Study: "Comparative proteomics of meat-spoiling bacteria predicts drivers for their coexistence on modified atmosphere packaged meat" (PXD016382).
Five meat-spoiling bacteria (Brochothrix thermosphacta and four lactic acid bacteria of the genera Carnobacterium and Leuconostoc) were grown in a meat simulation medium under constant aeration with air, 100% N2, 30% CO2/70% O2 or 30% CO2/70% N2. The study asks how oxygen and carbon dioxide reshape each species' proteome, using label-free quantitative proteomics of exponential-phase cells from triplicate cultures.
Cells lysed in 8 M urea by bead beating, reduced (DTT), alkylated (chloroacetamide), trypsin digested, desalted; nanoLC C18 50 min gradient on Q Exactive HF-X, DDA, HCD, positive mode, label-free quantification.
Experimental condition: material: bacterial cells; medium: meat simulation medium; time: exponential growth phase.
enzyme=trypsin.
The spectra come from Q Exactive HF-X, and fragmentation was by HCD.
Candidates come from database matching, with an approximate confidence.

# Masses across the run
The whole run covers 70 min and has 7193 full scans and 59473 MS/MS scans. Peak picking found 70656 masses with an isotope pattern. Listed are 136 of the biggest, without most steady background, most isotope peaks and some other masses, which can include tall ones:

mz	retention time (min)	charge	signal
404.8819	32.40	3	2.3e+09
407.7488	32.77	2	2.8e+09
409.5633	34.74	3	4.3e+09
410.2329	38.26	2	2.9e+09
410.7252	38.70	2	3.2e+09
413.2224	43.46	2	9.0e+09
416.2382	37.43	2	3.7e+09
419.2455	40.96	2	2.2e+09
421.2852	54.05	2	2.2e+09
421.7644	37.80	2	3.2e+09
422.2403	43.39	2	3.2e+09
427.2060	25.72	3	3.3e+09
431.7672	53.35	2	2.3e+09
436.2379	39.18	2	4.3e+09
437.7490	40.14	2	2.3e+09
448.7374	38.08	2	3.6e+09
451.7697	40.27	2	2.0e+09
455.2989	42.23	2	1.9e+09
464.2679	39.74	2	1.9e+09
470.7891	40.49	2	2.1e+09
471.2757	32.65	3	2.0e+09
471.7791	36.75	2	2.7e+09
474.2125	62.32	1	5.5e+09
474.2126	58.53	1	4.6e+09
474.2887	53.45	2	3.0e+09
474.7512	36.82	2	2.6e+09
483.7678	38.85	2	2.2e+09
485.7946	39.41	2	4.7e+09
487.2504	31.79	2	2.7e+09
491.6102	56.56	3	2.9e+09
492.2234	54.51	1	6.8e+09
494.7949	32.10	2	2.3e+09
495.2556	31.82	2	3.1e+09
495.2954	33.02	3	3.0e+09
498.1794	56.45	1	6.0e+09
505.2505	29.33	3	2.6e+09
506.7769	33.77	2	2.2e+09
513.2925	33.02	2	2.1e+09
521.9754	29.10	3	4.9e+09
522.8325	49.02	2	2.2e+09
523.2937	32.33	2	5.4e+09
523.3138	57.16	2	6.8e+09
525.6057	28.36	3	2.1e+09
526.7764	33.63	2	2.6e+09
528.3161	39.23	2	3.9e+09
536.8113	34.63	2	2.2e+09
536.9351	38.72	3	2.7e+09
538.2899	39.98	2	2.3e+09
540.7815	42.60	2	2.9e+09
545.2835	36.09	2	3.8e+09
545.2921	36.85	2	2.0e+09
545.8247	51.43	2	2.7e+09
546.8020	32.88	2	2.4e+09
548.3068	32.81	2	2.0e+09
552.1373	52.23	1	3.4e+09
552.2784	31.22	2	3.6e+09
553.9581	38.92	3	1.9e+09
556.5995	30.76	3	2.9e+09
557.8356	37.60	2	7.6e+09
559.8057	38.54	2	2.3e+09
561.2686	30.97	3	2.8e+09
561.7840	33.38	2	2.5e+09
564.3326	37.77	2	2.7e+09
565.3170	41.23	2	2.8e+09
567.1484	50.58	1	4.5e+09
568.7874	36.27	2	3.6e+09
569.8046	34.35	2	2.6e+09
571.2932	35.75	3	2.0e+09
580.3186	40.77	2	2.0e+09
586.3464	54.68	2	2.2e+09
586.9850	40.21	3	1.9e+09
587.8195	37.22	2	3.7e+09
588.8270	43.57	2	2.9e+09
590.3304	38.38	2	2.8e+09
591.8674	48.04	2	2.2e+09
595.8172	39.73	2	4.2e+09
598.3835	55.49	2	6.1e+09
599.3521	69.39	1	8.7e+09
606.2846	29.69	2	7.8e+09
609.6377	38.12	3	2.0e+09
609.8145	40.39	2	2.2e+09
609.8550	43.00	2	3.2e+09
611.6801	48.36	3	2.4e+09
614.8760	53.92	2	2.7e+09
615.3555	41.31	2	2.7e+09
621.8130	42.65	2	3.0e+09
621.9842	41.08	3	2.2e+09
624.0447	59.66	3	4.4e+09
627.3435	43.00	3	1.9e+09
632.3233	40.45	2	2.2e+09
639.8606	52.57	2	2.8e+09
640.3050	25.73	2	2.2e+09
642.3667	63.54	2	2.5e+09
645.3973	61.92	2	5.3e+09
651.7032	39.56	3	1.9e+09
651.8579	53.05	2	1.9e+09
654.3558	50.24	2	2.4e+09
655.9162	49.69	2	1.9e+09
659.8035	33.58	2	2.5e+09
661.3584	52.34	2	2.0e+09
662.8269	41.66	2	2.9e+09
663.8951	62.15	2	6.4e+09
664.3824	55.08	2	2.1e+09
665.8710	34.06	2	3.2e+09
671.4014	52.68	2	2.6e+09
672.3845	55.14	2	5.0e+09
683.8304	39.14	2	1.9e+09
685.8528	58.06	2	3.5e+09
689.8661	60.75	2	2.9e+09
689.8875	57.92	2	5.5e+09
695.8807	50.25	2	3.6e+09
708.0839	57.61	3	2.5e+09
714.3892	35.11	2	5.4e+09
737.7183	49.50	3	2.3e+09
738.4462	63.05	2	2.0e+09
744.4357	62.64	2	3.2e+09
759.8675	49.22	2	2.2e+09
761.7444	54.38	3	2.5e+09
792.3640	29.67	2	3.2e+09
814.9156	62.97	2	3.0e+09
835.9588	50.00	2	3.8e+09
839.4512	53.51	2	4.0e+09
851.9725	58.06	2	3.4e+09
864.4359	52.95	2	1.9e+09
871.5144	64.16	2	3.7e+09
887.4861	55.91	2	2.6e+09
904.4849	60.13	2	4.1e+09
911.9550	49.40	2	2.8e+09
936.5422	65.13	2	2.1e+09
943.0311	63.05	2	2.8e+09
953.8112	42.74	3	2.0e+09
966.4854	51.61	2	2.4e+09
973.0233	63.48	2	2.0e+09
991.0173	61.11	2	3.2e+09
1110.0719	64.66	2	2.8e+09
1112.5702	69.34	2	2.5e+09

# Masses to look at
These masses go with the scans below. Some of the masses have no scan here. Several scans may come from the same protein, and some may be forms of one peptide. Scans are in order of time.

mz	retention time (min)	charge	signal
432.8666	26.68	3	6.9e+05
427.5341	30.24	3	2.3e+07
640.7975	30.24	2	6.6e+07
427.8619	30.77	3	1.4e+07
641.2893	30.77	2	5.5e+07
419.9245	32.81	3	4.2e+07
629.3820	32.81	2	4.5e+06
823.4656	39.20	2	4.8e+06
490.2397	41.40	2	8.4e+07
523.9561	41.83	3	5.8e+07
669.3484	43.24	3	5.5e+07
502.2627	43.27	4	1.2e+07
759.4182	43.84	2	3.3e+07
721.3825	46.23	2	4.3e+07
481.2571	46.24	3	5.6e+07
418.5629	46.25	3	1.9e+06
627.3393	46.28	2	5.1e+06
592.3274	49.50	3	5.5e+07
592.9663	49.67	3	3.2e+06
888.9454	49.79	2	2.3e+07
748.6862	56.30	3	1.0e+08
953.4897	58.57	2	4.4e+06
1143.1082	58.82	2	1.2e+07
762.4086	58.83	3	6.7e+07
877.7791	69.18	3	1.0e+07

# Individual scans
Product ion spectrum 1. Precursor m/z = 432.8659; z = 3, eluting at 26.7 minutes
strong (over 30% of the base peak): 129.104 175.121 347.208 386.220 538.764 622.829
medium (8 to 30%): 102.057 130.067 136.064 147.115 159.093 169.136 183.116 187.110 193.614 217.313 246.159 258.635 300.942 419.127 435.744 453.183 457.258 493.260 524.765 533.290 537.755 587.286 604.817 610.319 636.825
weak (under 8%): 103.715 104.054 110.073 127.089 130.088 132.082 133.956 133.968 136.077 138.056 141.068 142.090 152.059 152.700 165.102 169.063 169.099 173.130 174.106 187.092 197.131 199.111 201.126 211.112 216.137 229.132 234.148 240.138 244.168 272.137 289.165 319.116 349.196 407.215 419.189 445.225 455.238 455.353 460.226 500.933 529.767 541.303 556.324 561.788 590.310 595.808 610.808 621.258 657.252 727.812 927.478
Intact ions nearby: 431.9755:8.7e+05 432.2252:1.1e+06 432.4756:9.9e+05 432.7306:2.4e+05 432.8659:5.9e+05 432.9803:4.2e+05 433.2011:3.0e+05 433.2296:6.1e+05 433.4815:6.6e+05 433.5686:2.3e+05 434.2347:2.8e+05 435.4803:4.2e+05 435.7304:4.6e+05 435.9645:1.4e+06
Candidate peptides: {"SKM(ox)DDNGWTAR": "confident"}
Peak identities:
- y1, 175.121
- y2, 246.159
- y3, 347.208
- y3^2, 174.106
- y4, 533.290
- y5, 590.310
- b2, 216.137
- y2-NH3, 229.132
- y3-H2O^2, 165.102
- y4-NH3^2, 258.635
- b2-NH3, 199.111
- M immonium, 104.054
- W immonium, 159.093

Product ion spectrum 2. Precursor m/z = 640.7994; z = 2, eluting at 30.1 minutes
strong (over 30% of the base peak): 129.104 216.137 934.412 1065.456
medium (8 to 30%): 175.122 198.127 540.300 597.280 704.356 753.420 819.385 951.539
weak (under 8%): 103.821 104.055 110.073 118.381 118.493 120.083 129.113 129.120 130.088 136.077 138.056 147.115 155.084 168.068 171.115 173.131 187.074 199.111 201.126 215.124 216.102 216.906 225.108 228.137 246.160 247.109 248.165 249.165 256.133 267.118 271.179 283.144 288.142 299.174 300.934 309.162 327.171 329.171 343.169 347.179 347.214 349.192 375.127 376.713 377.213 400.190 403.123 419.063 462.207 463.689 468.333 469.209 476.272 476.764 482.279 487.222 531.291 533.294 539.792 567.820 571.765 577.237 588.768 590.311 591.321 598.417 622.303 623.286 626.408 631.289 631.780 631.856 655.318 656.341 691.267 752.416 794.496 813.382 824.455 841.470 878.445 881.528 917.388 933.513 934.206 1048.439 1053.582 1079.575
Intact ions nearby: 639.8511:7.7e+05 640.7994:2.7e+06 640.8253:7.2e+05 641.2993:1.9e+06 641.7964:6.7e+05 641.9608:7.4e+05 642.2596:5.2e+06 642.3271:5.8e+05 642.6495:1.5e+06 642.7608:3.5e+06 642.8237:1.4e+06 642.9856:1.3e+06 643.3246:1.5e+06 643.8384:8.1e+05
Compared with scan 1, the neutral mass is about 15.99 Da lighter. The peaks in common include scan 1's b2, y1, y2, y4 and y5.
Candidate peptides: {"SKMDDNGWTAR": "confident"}
Peak identities:
- y1, 175.122
- y2, 246.160
- y4, 533.294
- y5, 590.311
- y6, 704.356
- y7, 819.385
- y8, 934.412
- y9, 1065.456
- y10^2, 597.280
- b2, 216.137
- b3, 347.179
- b4, 462.207
- b5, 577.237
- y8-NH3, 917.388
- y10-NH3^2, 588.768
- b2-H2O, 198.127
- b2-NH3, 199.111
- b3-H2O, 329.171
- M immonium, 104.055

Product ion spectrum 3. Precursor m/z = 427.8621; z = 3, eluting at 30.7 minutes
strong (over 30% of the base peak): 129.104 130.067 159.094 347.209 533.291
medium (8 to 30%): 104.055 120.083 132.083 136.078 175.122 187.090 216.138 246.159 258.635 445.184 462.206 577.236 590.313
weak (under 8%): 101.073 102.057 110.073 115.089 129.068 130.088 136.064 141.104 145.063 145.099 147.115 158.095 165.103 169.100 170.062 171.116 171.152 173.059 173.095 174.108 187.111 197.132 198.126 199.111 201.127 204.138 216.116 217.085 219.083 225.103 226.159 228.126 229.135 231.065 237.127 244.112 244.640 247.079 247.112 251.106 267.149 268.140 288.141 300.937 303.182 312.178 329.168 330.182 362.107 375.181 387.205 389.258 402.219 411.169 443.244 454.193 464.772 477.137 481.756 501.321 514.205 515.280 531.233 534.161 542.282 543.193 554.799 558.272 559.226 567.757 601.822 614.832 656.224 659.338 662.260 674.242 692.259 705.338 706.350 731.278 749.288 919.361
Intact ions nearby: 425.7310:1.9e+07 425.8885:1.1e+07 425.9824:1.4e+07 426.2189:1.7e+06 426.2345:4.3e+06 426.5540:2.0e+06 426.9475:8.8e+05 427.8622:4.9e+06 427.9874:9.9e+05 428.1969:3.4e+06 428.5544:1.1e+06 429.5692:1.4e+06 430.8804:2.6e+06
Against scan 2, the neutral mass is about 0.98 Da heavier. Shared peaks include scan 2's b2, b4, b5, y1, y2, y4 and y5. Shifted by that mass: scan 2's y6 to 705.338.
Candidate peptides: {"SKMDDN(deam)GWTAR": "confident"}
Peak identities:
- y1, 175.122
- y2, 246.159
- y3, 347.209
- y3^2, 174.108
- y4, 533.291
- y4^2, 267.149
- y5, 590.313
- y6, 705.338
- b2, 216.138
- b4, 462.206
- b5, 577.236
- b6, 692.259
- b7, 749.288
- y1-NH3, 158.095
- y2-NH3, 229.135
- y3-NH3, 330.182
- y3-H2O^2, 165.103
- y4-H2O, 515.280
- y4-NH3^2, 258.635
- b2-H2O, 198.126
- b2-NH3, 199.111
- b3-H2O, 329.168
- b4-NH3, 445.184
- b5-H2O, 559.226
- b7-H2O, 731.278
- int N(deam)G-CO, 145.063
- int TA-CO, 145.099
- int N(deam)G, 173.059
- int TA, 173.095
- int GW-CO, 216.116
- int MD-CO, 219.083
- int DD, 231.065
- int GW, 244.112
- int MD, 247.079
- int MDD, 362.107
- int MDDN(deam), 477.137
- M immonium, 104.055
- W immonium, 159.094

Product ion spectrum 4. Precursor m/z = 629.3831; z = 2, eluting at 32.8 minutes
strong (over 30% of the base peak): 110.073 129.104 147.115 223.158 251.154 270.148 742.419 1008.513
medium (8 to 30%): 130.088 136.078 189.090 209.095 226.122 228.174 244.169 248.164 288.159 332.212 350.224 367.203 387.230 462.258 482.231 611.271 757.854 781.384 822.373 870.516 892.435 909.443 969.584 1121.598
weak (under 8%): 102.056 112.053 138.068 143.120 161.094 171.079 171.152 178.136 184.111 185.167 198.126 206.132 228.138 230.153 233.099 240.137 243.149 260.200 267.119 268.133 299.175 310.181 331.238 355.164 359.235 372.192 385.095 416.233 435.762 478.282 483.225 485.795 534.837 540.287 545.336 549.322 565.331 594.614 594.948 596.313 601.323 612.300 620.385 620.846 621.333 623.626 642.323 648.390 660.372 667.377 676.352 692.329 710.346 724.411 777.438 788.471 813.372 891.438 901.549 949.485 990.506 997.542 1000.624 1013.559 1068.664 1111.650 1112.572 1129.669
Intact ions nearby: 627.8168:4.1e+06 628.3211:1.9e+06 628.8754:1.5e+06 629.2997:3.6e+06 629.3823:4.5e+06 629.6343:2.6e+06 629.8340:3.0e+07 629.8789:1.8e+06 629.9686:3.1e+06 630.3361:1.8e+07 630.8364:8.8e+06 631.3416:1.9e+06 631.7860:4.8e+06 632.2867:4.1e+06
Candidate peptides: {"KEVLKDGDLIK": "fairly confident"}
Peak identities:
- y1, 147.115
- y2, 260.200
- y5, 545.336
- y6, 660.372
- y8, 901.549
- y9, 1000.624
- y10, 1129.669
- y10^2, 565.331
- b10, 1111.650
- y1-H2O, 129.104
- y1-NH3, 130.088
- b2-H2O, 240.137
- a2, 230.153
- E immonium, 102.056
Probably mixed in: HIVQAVEDGYK, charge 2, m/z 629.83; its peaks: b2 251.154, y2 310.181, b3 350.224, y3 367.203, b4 478.282, y4 482.231, b5 549.322, y5 611.271, b6 648.390, y6 710.346, b7 777.438, y7 781.384, y8 909.443, b9 949.485, y9 1008.513, y10 1121.598

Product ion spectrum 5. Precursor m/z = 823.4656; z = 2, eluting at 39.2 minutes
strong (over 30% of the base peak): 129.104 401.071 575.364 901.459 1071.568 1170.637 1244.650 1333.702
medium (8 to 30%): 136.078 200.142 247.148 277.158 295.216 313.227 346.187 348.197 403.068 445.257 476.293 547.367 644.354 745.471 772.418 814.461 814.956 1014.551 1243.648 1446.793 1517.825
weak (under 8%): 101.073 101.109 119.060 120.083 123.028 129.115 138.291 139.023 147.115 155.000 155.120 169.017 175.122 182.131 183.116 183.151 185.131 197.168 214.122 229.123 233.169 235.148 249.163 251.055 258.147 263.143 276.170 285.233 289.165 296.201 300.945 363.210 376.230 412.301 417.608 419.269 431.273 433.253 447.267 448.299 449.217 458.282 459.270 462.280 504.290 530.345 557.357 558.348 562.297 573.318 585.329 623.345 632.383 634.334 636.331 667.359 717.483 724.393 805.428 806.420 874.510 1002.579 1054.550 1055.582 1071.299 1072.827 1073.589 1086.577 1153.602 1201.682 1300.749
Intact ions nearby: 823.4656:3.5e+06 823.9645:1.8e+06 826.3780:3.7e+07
Candidate peptides: {"KALYVGIEQAQVGNR": "confident"}
Peak identities:
- y1, 175.122
- y2, 289.165
- y3, 346.187
- y4, 445.257
- y5, 573.318
- y6, 644.354
- y7, 772.418
- y8, 901.459
- y9, 1014.551
- y10, 1071.568
- y11, 1170.637
- y12, 1333.702
- y12^2, 667.359
- y13, 1446.793
- y14, 1517.825
- b2, 200.142
- b3, 313.227
- b4, 476.293
- b5, 575.364
- b6, 632.383
- b7, 745.471
- b8, 874.510
- b9, 1002.579
- b11, 1201.682
- b12, 1300.749
- y10-NH3, 1054.550
- y11-NH3, 1153.602
- b2-H2O, 182.131
- b2-NH3, 183.116
- b3-H2O, 295.216
- b3-NH3, 296.201
- b4-H2O, 458.282
- b4-NH3, 459.270
- b5-H2O, 557.357
- a1, 101.109
- a3, 285.233
- a4, 448.299
- a5, 547.367
- parent-H2O^2, 814.461
- parent-NH3^2, 814.956
- int AL, 185.131
- int YV-CO, 235.148
- int LY-CO, 249.163
- int YV, 263.143
- int LY, 277.158
- int ALY, 348.197
- int LYV, 376.230
- int LYVG, 433.253
- int ALYV, 447.267
- Q immonium, 101.073
- R immonium, 129.115
- Y immonium, 136.078

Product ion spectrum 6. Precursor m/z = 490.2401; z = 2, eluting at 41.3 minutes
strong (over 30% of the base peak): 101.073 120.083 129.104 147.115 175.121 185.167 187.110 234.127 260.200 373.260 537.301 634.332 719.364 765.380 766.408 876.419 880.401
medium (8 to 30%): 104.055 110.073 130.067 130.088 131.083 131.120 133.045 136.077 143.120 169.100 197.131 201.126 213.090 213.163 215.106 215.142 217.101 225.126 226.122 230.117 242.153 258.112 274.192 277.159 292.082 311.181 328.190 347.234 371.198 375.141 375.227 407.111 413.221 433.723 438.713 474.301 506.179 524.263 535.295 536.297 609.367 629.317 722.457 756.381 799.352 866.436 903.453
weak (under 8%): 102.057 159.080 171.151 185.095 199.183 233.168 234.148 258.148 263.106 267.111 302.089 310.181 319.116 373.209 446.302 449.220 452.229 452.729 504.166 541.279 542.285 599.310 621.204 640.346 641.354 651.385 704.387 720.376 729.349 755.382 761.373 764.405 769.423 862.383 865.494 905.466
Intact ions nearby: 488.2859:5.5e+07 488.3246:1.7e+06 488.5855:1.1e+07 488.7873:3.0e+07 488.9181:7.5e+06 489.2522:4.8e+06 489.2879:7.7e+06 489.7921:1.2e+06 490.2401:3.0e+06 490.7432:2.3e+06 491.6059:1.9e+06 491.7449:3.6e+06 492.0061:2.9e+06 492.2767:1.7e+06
Candidate peptides: {"VDMC(cam)VDLK": "confident"}
Peak identities:
- y1, 147.115
- y2, 260.200
- y3, 375.227
- y4, 474.301
- y5, 634.332
- y6, 765.380
- y7, 880.401
- b2, 215.106
- b4, 506.179
- y1-H2O, 129.104
- y1-NH3, 130.088
- y7-H2O, 862.383
- a2, 187.110
- M immonium, 104.055
- C(cam) immonium, 133.045

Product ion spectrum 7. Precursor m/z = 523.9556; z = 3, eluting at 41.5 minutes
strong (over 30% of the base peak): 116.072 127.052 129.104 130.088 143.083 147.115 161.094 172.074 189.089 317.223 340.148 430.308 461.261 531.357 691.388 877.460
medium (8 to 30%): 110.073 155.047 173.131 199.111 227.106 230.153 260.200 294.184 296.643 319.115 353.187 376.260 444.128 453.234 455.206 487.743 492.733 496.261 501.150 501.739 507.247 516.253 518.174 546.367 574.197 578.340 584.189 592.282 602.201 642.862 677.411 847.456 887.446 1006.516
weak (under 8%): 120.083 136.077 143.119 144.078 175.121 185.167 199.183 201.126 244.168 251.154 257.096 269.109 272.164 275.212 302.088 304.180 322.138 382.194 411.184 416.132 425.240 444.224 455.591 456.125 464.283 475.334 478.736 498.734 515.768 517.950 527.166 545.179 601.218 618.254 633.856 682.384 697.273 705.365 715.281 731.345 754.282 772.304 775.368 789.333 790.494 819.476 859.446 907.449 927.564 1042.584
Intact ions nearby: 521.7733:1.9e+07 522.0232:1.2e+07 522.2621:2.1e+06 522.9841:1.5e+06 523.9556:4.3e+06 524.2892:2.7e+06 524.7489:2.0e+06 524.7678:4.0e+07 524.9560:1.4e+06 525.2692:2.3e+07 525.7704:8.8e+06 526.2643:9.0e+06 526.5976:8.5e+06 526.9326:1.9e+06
Candidate peptides: {"STPELDHLMAVTKK": "confident"}
Peak identities:
- y1, 147.115
- y2, 275.212
- y3, 376.260
- y4, 475.334
- y5, 546.367
- y6, 677.411
- y7, 790.494
- y8, 927.564
- y8^2, 464.283
- y9, 1042.584
- y10^2, 578.340
- y11^2, 642.862
- y12^2, 691.388
- y12^3, 461.261
- b2, 189.089
- y1-H2O, 129.104
- y1-NH3, 130.088
- y11-H2O^2, 633.856
- y12-H2O^2, 682.384
- a2, 161.094
- parent-H2O^3, 517.950
- int AVT, 272.164
- int HLM, 382.194
- int HLMA, 453.234
- int PELDH, 592.282
- int PELDHL, 705.365
- H immonium, 110.073

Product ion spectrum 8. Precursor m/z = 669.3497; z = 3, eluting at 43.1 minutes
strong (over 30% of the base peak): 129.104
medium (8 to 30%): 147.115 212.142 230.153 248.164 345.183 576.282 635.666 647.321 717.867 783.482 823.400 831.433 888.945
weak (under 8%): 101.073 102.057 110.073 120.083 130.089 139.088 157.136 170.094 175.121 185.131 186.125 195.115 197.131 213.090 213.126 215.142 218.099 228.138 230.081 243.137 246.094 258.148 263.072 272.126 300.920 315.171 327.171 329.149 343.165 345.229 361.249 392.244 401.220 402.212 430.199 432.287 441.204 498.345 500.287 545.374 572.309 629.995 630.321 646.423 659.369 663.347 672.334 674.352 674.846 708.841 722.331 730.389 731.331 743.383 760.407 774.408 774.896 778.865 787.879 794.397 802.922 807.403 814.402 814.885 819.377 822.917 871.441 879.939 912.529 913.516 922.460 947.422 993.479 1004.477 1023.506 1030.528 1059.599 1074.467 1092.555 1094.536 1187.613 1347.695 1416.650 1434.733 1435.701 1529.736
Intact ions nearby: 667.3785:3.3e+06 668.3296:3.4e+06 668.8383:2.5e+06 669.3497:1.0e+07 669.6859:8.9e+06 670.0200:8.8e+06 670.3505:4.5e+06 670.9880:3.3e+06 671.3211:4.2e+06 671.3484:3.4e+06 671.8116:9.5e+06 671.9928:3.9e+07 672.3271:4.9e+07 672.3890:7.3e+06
Candidate peptides: {"TKDGGLSC(cam)QFEHTLAITK": "tentative", "TKDGGISC(cam)QFEHTLAITK": "tentative"}
The sequence fits with Ile and with Leu.
Peak identities, assuming the first:
- y1, 147.115
- y2, 248.164
- y3, 361.249
- y4, 432.287
- y5, 545.374
- y6, 646.423
- y7, 783.482
- y7^2, 392.244
- y8, 912.529
- y9, 1059.599
- y11, 1347.695
- y11^2, 674.352
- y12, 1434.733
- y12^2, 717.867
- y13^2, 774.408
- y14^2, 802.922
- y15^2, 831.433
- y16^2, 888.945
- y17^3, 635.666
- b2, 230.153
- b3, 345.183
- b6, 572.309
- b8, 819.377
- b13^2, 731.331
- b14^2, 787.879
- b15^2, 823.400
- b16^2, 879.939
- y1-H2O, 129.104
- y1-NH3, 130.089
- y15-NH3^2, 822.917
- b2-H2O, 212.142
- b2-NH3, 213.126
- b3-H2O, 327.171
- b13-H2O^2, 722.331
- b14-H2O^2, 778.865
- b15-NH3^2, 814.885
- parent-H2O^3, 663.347
- int LA-CO, 157.136
- int LA, 185.131
- int TL-H2O, 197.131
- int TL, 215.142
- int GGL, 228.138
- int DGG, 230.081
- int GLS, 258.148
- int GGLS, 315.171
- int DGGL, 343.165
- Q immonium, 101.073
- E immonium, 102.057
- H immonium, 110.073
- F immonium, 120.083
Probably mixed in: ELATQFM(ox)VPER, charge 2, m/z 668.84; its peaks: y1 175.121, b2 243.137, y3 401.220, y4 500.287, y6 794.397, y7 922.460, y8 1023.506

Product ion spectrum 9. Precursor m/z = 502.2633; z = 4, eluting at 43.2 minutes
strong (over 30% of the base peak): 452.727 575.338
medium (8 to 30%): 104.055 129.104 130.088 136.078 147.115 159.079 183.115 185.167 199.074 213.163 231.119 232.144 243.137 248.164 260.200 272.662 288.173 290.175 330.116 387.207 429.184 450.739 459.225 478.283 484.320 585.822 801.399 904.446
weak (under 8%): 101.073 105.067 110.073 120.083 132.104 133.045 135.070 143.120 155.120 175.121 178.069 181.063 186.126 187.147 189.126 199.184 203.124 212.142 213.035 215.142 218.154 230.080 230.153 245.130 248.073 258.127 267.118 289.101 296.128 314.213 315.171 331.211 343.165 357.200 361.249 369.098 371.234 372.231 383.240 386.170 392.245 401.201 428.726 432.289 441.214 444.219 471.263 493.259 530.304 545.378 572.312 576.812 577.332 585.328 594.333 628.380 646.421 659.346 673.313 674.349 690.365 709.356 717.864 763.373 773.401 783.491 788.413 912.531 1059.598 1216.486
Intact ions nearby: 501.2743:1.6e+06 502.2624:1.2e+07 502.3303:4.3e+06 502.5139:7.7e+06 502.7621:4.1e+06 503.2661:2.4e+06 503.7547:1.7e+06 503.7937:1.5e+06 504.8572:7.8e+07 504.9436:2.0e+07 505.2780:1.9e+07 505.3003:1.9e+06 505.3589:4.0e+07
Candidate peptides: {"TKDGGLSC(cam)QFEHTLAITK": "tentative", "TKDGGISC(cam)QFEHTLAITK": "tentative"}
The sequence fits with Ile and with Leu.
Peak identities, assuming the first:
- y1, 147.115
- y2, 248.164
- y3, 361.249
- y4, 432.289
- y5, 545.378
- y6, 646.421
- y7, 783.491
- y7^2, 392.245
- y8, 912.531
- y9, 1059.598
- y9^2, 530.304
- y10^2, 594.333
- y11^2, 674.349
- y12^2, 717.864
- b2, 230.153
- b5, 459.225
- b6, 572.312
- b7, 659.346
- y1-H2O, 129.104
- y1-NH3, 130.088
- y7-H2O^2, 383.240
- y10-H2O^2, 585.328
- y10-NH3^2, 585.822
- y12-NH3^2, 709.356
- b2-H2O, 212.142
- b5-H2O, 441.214
- Q immonium, 101.073
- H immonium, 110.073
- F immonium, 120.083
- C(cam) immonium, 133.045

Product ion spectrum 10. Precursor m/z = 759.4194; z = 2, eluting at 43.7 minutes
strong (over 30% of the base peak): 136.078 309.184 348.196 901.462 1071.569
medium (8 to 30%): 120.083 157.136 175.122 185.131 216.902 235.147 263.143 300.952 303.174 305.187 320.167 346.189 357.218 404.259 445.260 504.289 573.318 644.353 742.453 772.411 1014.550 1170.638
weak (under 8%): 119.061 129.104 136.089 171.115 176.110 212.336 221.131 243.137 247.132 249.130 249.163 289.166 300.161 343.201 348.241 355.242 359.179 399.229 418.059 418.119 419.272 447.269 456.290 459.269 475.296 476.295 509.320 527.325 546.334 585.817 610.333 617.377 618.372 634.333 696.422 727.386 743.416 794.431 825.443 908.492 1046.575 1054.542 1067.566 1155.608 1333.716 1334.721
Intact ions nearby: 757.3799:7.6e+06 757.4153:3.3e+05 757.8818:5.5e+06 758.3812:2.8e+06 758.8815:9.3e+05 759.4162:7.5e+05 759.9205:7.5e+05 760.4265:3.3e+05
Against scan 5, this peptide measures about 128.09 Da lighter. Recurring here: that scan's y5, y6, y7, y8, y9, y10, y11 and y12. Shifted by that mass: that scan's b3 to 185.131 (b2 here), b4 to 348.196 (b3 here), b5 to 447.269 (b4 here), b6 to 504.289 (b5 here), b7 to 617.377 (b6 here).
Candidate peptides: {"ALYVGIEQAQVGNR": "confident"}
Peak identities:
- y1, 175.122
- y2, 289.166
- y3, 346.189
- y4, 445.260
- y5, 573.318
- y6, 644.353
- y7, 772.411
- y8, 901.462
- y9, 1014.550
- y10, 1071.569
- y11, 1170.638
- y11^2, 585.817
- y12, 1333.716
- b2, 185.131
- b3, 348.196
- b4, 447.269
- b5, 504.289
- b6, 617.377
- y10-NH3, 1054.542
- a2, 157.136
- a4, 419.272
- a5, 476.295
- int GI, 171.115
- int YV-CO, 235.147
- int IE, 243.137
- int YV, 263.143
- int GIE, 300.161
- int YVG, 320.167
- int VGIE, 399.229
- Y immonium, 136.078
- y12 iso1, 1334.721

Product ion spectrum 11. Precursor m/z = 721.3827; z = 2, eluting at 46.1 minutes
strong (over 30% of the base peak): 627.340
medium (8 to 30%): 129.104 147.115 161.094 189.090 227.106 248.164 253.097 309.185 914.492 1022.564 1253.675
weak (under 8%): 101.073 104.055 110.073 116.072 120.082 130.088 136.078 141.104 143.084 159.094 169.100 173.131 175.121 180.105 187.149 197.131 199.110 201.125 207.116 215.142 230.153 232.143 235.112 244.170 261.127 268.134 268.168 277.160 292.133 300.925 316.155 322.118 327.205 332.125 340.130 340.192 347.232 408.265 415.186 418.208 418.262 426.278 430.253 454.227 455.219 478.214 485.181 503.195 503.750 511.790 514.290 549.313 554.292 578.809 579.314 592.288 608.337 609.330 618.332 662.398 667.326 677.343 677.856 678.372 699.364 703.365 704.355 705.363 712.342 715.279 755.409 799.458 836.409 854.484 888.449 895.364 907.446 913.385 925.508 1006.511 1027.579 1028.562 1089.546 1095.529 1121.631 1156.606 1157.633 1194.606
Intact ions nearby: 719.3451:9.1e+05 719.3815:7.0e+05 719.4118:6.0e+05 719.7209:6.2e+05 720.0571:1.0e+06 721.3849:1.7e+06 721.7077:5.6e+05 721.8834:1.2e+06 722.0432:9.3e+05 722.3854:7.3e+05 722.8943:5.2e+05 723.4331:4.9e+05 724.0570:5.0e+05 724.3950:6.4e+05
Relative to scan 7, the neutral mass is about 128.09 Da lighter. The peaks in common include scan 7's b2 and y1. Shifted by that mass: that scan's y3 to 248.164 (y2 here), y4 to 347.232 (y3 here), y6 to 549.313 (y5 here), y7 to 662.398 (y6 here), y8 to 799.458 (y7 here).
Candidate peptides: {"STPELDHLMAVTK": "confident"}
Peak identities:
- y1, 147.115
- y2, 248.164
- y3, 347.232
- y5, 549.313
- y6, 662.398
- y7, 799.458
- y8, 914.492
- y9, 1027.579
- y9^2, 514.290
- y10, 1156.606
- y10^2, 578.809
- y11, 1253.675
- y11^2, 627.340
- y12^2, 677.856
- b2, 189.090
- b4, 415.186
- b10, 1095.529
- b11, 1194.606
- y1-H2O, 129.104
- y1-NH3, 130.088
- y2-H2O, 230.153
- y11-H2O^2, 618.332
- b3-H2O, 268.134
- b9-H2O^2, 503.750
- a2, 161.094
- int VT-CO, 173.131
- int TP, 199.110
- int VT, 201.125
- int PE, 227.106
- int DH, 253.097
- int PEL, 340.192
- int PELD, 455.219
- int PELDHL, 705.363
- M immonium, 104.055
- H immonium, 110.073
- y10^2 iso1, 579.314

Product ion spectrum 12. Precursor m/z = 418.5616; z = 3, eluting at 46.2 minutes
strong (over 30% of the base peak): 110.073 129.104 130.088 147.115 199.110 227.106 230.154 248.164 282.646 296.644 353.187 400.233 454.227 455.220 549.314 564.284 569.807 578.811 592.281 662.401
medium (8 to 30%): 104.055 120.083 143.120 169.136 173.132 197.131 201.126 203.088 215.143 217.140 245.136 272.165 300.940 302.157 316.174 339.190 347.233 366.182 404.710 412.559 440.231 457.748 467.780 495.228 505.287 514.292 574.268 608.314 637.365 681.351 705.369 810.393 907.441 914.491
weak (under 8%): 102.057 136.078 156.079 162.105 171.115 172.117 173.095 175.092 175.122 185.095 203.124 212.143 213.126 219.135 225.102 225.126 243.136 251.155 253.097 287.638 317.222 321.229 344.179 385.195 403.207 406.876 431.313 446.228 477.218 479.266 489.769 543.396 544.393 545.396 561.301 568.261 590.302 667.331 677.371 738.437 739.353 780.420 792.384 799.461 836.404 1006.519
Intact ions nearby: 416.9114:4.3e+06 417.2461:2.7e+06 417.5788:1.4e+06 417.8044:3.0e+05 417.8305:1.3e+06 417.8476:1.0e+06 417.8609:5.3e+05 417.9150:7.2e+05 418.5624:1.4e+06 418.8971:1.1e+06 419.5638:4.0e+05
Against scan 11, this peptide measures about 188.09 Da lighter. The two peak together, so the shorter may have broken off the longer in the ion source. The peaks in common include scan 11's y2, y3, y5, y6, y7, y8, y9^2 and y10^2. Moved by the same mass: that scan's b10 to 907.441 (b8 here), b11 to 1006.519 (b9 here).
Candidate peptides: {"PELDHLMAVTK": "confident"}
Peak identities:
- y1, 147.115
- y2, 248.164
- y3, 347.233
- y5, 549.314
- y6, 662.401
- y7, 799.461
- y7^2, 400.233
- y8, 914.491
- y8^2, 457.748
- y9^2, 514.292
- y10^2, 578.811
- b2, 227.106
- b4, 455.220
- b5, 592.281
- b5^2, 296.644
- b6, 705.369
- b6^2, 353.187
- b7, 836.404
- b8, 907.441
- b8^2, 454.227
- b9, 1006.519
- y1-H2O, 129.104
- y1-NH3, 130.088
- y2-H2O, 230.154
- y4-NH3^2, 201.126
- y9-H2O^2, 505.287
- y10-H2O^2, 569.807
- b5-H2O, 574.268
- b5-H2O^2, 287.638
- b6-H2O^2, 344.179
- a2, 199.110
- a5, 564.284
- a6, 677.371
- parent-H2O^3, 412.559
- int AV-CO, 143.120
- int AV, 171.115
- int MA-CO, 175.092
- int MA, 203.088
- int EL-CO, 215.143
- int LM-CO, 217.140
- int DH-CO, 225.102
- int EL-H2O, 225.126
- int EL, 243.136
- int LM, 245.136
- int HL, 251.155
- int DH, 253.097
- int AVT, 272.165
- int MAV, 302.157
- int LMA, 316.174
- int LDH, 366.182
- int MAVT, 403.207
- int LDHL, 479.266
- int ELDH, 495.228
- E immonium, 102.057
- M immonium, 104.055
- H immonium, 110.073

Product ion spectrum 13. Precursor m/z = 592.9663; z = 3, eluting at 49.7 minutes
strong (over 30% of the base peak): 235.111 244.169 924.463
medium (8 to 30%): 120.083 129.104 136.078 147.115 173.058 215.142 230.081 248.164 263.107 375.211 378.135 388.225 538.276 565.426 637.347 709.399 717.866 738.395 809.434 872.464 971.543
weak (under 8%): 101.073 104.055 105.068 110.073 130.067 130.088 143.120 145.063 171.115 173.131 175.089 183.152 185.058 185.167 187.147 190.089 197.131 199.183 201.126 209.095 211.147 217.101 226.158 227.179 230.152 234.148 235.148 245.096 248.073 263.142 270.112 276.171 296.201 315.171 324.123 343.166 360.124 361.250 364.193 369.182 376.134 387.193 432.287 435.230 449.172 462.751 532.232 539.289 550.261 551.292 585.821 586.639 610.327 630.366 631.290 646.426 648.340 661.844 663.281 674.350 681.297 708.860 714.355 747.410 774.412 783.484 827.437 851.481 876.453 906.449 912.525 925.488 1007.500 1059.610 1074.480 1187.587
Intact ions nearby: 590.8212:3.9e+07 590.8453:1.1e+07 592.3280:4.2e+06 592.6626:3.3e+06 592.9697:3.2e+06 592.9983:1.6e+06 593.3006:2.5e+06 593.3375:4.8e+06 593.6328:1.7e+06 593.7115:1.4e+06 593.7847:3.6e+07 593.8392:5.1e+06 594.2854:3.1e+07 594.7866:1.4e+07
Candidate peptides: {"DGGLSC(cam)QFEHTLAITK": "tentative", "DGGISC(cam)QFEHTLAITK": "tentative"}
The sequence fits with Ile and with Leu.
Peak identities, assuming the first:
- y1, 147.115
- y2, 248.164
- y3, 361.250
- y4, 432.287
- y6, 646.426
- y7, 783.484
- y8, 912.525
- y11^2, 674.350
- y12^2, 717.866
- y13^2, 774.412
- b2, 173.058
- b3, 230.081
- b4, 343.166
- y1-H2O, 129.104
- y1-NH3, 130.088
- y2-H2O, 230.152
- y10-NH3^2, 585.821
- y12-H2O^2, 708.860
- a2, 145.063
- a4, 315.171
- Q immonium, 101.073
- H immonium, 110.073
- F immonium, 120.083
Probably mixed in: DFDATVYMPK, charge 2, m/z 593.78; its peaks: y2 244.169, b2 263.107, y3 375.211, b3 378.135, b4 449.172, y4 538.276, y5 637.347, y6 738.395, y7 809.434, y8 924.463

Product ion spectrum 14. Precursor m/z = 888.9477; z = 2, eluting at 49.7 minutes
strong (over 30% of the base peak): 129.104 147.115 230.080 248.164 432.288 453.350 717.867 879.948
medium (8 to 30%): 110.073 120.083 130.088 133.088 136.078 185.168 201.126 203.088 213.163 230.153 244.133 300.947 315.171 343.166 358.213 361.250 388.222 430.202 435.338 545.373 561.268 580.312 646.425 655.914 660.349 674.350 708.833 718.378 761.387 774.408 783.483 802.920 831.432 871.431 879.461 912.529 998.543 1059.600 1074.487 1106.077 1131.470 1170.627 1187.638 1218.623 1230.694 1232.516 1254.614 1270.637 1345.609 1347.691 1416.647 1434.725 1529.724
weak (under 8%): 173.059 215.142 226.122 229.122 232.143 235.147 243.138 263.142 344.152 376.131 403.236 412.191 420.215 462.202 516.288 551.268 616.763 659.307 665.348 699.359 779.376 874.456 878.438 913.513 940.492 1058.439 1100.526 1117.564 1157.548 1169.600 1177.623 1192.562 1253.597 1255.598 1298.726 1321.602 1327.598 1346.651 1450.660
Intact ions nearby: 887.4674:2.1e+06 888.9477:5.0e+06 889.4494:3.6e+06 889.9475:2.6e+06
Candidate peptides: {"DGGLSC(cam)QFEHTLAITK": "tentative", "DGGISC(cam)QFEHTLAITK": "tentative"}
The sequence fits with Ile and with Leu.
Peak identities, assuming the first:
- y1, 147.115
- y2, 248.164
- y3, 361.250
- y4, 432.288
- y5, 545.373
- y6, 646.425
- y7, 783.483
- y8, 912.529
- y9, 1059.600
- y11, 1347.691
- y11^2, 674.350
- y12, 1434.725
- y12^2, 717.867
- y13^2, 774.408
- y14^2, 802.920
- y15^2, 831.432
- b2, 173.059
- b3, 230.080
- b4, 343.166
- b5, 430.202
- b10, 1131.470
- b11, 1232.516
- b11^2, 616.763
- b12, 1345.609
- b13, 1416.647
- b14, 1529.724
- y1-H2O, 129.104
- y1-NH3, 130.088
- y2-H2O, 230.153
- y10-NH3, 1170.627
- y11-H2O^2, 665.348
- b5-H2O, 412.191
- b12-H2O, 1327.598
- a4, 315.171
- parent-H2O^2, 879.948
- int LS, 201.126
- int TL, 215.142
- int SC(cam)Q, 376.131
- H immonium, 110.073
- F immonium, 120.083

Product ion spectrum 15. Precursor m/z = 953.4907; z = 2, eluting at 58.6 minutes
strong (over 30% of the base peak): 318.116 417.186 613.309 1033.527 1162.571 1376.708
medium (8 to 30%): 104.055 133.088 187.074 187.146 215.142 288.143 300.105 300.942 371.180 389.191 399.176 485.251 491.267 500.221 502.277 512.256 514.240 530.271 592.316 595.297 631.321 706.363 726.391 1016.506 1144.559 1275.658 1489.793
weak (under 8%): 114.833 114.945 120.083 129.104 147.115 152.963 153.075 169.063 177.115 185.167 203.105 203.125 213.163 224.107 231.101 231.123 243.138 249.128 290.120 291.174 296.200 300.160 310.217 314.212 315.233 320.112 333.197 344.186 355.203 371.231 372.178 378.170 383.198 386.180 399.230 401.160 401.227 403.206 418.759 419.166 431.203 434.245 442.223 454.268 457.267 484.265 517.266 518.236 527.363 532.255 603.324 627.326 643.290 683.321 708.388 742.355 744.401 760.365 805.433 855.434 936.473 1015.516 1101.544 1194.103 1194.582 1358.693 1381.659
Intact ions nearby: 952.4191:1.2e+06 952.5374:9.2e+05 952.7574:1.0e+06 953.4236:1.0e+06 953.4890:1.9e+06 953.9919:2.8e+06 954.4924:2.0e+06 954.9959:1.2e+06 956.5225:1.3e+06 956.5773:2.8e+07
Candidate peptides: {"EGMVITIEPMVNTGTWK": "confident"}
Peak identities:
- y1, 147.115
- y2, 333.197
- y3, 434.245
- y4, 491.267
- y5, 592.316
- y6, 706.363
- y7, 805.433
- y8, 936.473
- y9, 1033.527
- y9^2, 517.266
- y10, 1162.571
- y11, 1275.658
- y12, 1376.708
- y13, 1489.793
- b2, 187.074
- b3, 318.116
- b4, 417.186
- b5, 530.271
- b6, 631.321
- b7, 744.401
- b10, 1101.544
- y1-H2O, 129.104
- y9-H2O, 1015.516
- y9-NH3, 1016.506
- y10-H2O, 1144.559
- y12-H2O, 1358.693
- b2-H2O, 169.063
- b3-H2O, 300.105
- b4-H2O, 399.176
- b5-H2O, 512.256
- b6-H2O, 613.309
- b7-H2O, 726.391
- b8-H2O, 855.434
- a3, 290.120
- a4, 389.191
- a5, 502.277
- a6, 603.324
- int VI-CO, 185.167
- int IT-CO, 187.146
- int VI, 213.163
- int IT, 215.142
- int IE, 243.138
- int GMV, 288.143
- int VIT-H2O, 296.200
- int VIT, 314.212
- int TIE, 344.186
- int GMVI, 401.227
- M immonium, 104.055

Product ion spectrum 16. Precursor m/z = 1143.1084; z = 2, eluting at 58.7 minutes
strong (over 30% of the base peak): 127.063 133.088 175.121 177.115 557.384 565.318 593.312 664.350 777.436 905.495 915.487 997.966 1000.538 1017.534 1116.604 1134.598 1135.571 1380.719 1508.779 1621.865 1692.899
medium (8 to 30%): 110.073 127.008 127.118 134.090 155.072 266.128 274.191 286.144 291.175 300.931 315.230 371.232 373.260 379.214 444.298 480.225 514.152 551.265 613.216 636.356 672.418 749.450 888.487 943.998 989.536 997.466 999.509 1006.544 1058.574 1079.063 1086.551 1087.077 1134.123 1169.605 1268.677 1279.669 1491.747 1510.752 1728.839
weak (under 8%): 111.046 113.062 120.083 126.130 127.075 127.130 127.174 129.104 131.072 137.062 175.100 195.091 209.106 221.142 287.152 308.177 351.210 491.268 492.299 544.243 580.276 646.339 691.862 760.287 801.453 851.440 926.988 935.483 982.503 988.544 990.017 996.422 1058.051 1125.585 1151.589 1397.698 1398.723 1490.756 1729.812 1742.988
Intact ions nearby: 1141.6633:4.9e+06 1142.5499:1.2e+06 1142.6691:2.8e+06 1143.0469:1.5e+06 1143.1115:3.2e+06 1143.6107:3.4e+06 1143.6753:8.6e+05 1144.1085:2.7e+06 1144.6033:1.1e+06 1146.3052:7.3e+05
Candidate peptides: {"IGDIGHAIQTYVESEDLAVVR": "confident"}
Peak identities:
- y1, 175.121
- y2, 274.191
- y3, 373.260
- y4, 444.298
- y5, 557.384
- y6, 672.418
- y7, 801.453
- y8, 888.487
- y9, 1017.534
- y10, 1116.604
- y11, 1279.669
- y12, 1380.719
- y13, 1508.779
- y14, 1621.865
- y15, 1692.899
- y16^2, 915.487
- y17^2, 943.998
- y18^2, 1000.538
- y19^2, 1058.051
- b3, 286.144
- b6, 593.312
- b7, 664.350
- b8, 777.436
- b9, 905.495
- b10, 1006.544
- b11, 1169.605
- b12, 1268.677
- b16, 1728.839
- y13-H2O, 1490.756
- y13-NH3, 1491.747
- y17-NH3^2, 935.483
- b7-H2O, 646.339
- b11-H2O, 1151.589
- a6, 565.318
- a7, 636.356
- parent-NH3^2, 1134.598
- int GH, 195.091
- int HA, 209.106
- int GHA, 266.128
- int IGH, 308.177
- int IGHA, 379.214
- H immonium, 110.073

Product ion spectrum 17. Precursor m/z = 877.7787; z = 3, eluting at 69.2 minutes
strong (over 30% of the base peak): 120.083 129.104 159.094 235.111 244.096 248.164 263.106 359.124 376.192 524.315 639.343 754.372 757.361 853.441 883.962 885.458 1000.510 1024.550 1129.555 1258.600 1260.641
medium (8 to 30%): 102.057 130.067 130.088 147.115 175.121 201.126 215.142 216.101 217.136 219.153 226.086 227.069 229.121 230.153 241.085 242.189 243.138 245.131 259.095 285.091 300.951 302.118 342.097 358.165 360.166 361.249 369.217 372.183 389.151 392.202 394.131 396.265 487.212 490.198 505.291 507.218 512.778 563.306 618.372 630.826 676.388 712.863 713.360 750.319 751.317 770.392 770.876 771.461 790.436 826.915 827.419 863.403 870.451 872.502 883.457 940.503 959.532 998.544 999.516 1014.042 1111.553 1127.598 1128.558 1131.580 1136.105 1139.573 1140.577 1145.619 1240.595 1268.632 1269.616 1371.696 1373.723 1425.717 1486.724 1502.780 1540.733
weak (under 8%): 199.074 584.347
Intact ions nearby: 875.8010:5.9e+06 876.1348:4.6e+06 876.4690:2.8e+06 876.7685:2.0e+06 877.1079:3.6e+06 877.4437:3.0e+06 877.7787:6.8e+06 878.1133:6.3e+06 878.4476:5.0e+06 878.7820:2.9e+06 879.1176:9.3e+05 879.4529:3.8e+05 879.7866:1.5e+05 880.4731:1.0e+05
Candidate peptides: {"DFIKPGITSWDIEEFVDDYITK": "confident"}
Peak identities:
- y1, 147.115
- y2, 248.164
- y3, 361.249
- y4, 524.315
- y5, 639.343
- y6, 754.372
- y7, 853.441
- y8, 1000.510
- y9, 1129.555
- y10, 1258.600
- y11, 1371.696
- y12, 1486.724
- b2, 263.106
- b3, 376.192
- b8, 872.502
- b9, 959.532
- b10, 1145.619
- b11, 1260.641
- b11^2, 630.826
- b12, 1373.723
- b13, 1502.780
- y1-H2O, 129.104
- y1-NH3, 130.088
- y2-H2O, 230.153
- y9-H2O, 1111.553
- y10-H2O, 1240.595
- b10-H2O, 1127.598
- a2, 235.111
- int DI-CO, 201.126
- int IT, 215.142
- int DI, 229.121
- int EE-H2O, 241.085
- int IK, 242.189
- int IE, 243.138
- int EE, 259.095
- int WD, 302.118
- int DIE, 358.165
- int PGIT, 369.217
- int IEE, 372.183
- int SWD, 389.151
- int DDY, 394.131
- int IKPG, 396.265
- int DIEE, 487.212
- int TSWD, 490.198
- int DDYI, 507.218
- E immonium, 102.057
- F immonium, 120.083
- W immonium, 159.094

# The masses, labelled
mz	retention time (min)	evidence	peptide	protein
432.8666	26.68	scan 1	SKM(ox)DDNGWTAR	map
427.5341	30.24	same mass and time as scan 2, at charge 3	SKMDDNGWTAR	map
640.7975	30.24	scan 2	SKMDDNGWTAR	map
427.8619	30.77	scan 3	SKMDDN(deam)GWTAR	map
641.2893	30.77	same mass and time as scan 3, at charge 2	SKMDDN(deam)GWTAR	map
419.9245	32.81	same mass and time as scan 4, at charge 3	KEVLKDGDLIK	map
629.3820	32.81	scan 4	KEVLKDGDLIK	map
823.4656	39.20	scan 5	KALYVGIEQAQVGNR	map
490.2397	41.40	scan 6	VDMC(cam)VDLK	map
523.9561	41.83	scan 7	STPELDHLMAVTKK	map
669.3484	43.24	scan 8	TKDGGLSC(cam)QFEHTLAITK (I or L uncertain)	map
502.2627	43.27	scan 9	TKDGGLSC(cam)QFEHTLAITK (I or L uncertain)	map
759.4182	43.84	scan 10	ALYVGIEQAQVGNR	map
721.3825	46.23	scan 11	STPELDHLMAVTK	map
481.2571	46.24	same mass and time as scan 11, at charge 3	STPELDHLMAVTK	map
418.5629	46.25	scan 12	PELDHLMAVTK	map
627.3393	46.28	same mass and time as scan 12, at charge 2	PELDHLMAVTK	map
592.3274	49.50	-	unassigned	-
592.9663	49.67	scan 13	DGGLSC(cam)QFEHTLAITK (I or L uncertain)	map
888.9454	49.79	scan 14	DGGLSC(cam)QFEHTLAITK (I or L uncertain)	map
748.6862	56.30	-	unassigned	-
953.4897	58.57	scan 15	EGMVITIEPMVNTGTWK	map
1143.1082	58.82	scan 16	IGDIGHAIQTYVESEDLAVVR	map
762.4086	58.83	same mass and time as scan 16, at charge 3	IGDIGHAIQTYVESEDLAVVR	map
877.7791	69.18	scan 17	DFIKPGITSWDIEEFVDDYITK	map

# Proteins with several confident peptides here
- Scans 1, 2, 3, 4, 5, 6, 7, 8, 9, 10, 11, 12, 13, 14, 15, 16 and 17: 13 peptides of Methionine aminopeptidase (map, A0A7Z8D0P1). These scans cover residues 29-50, 82-100, 115-163 and 194-239 of its 251 residues.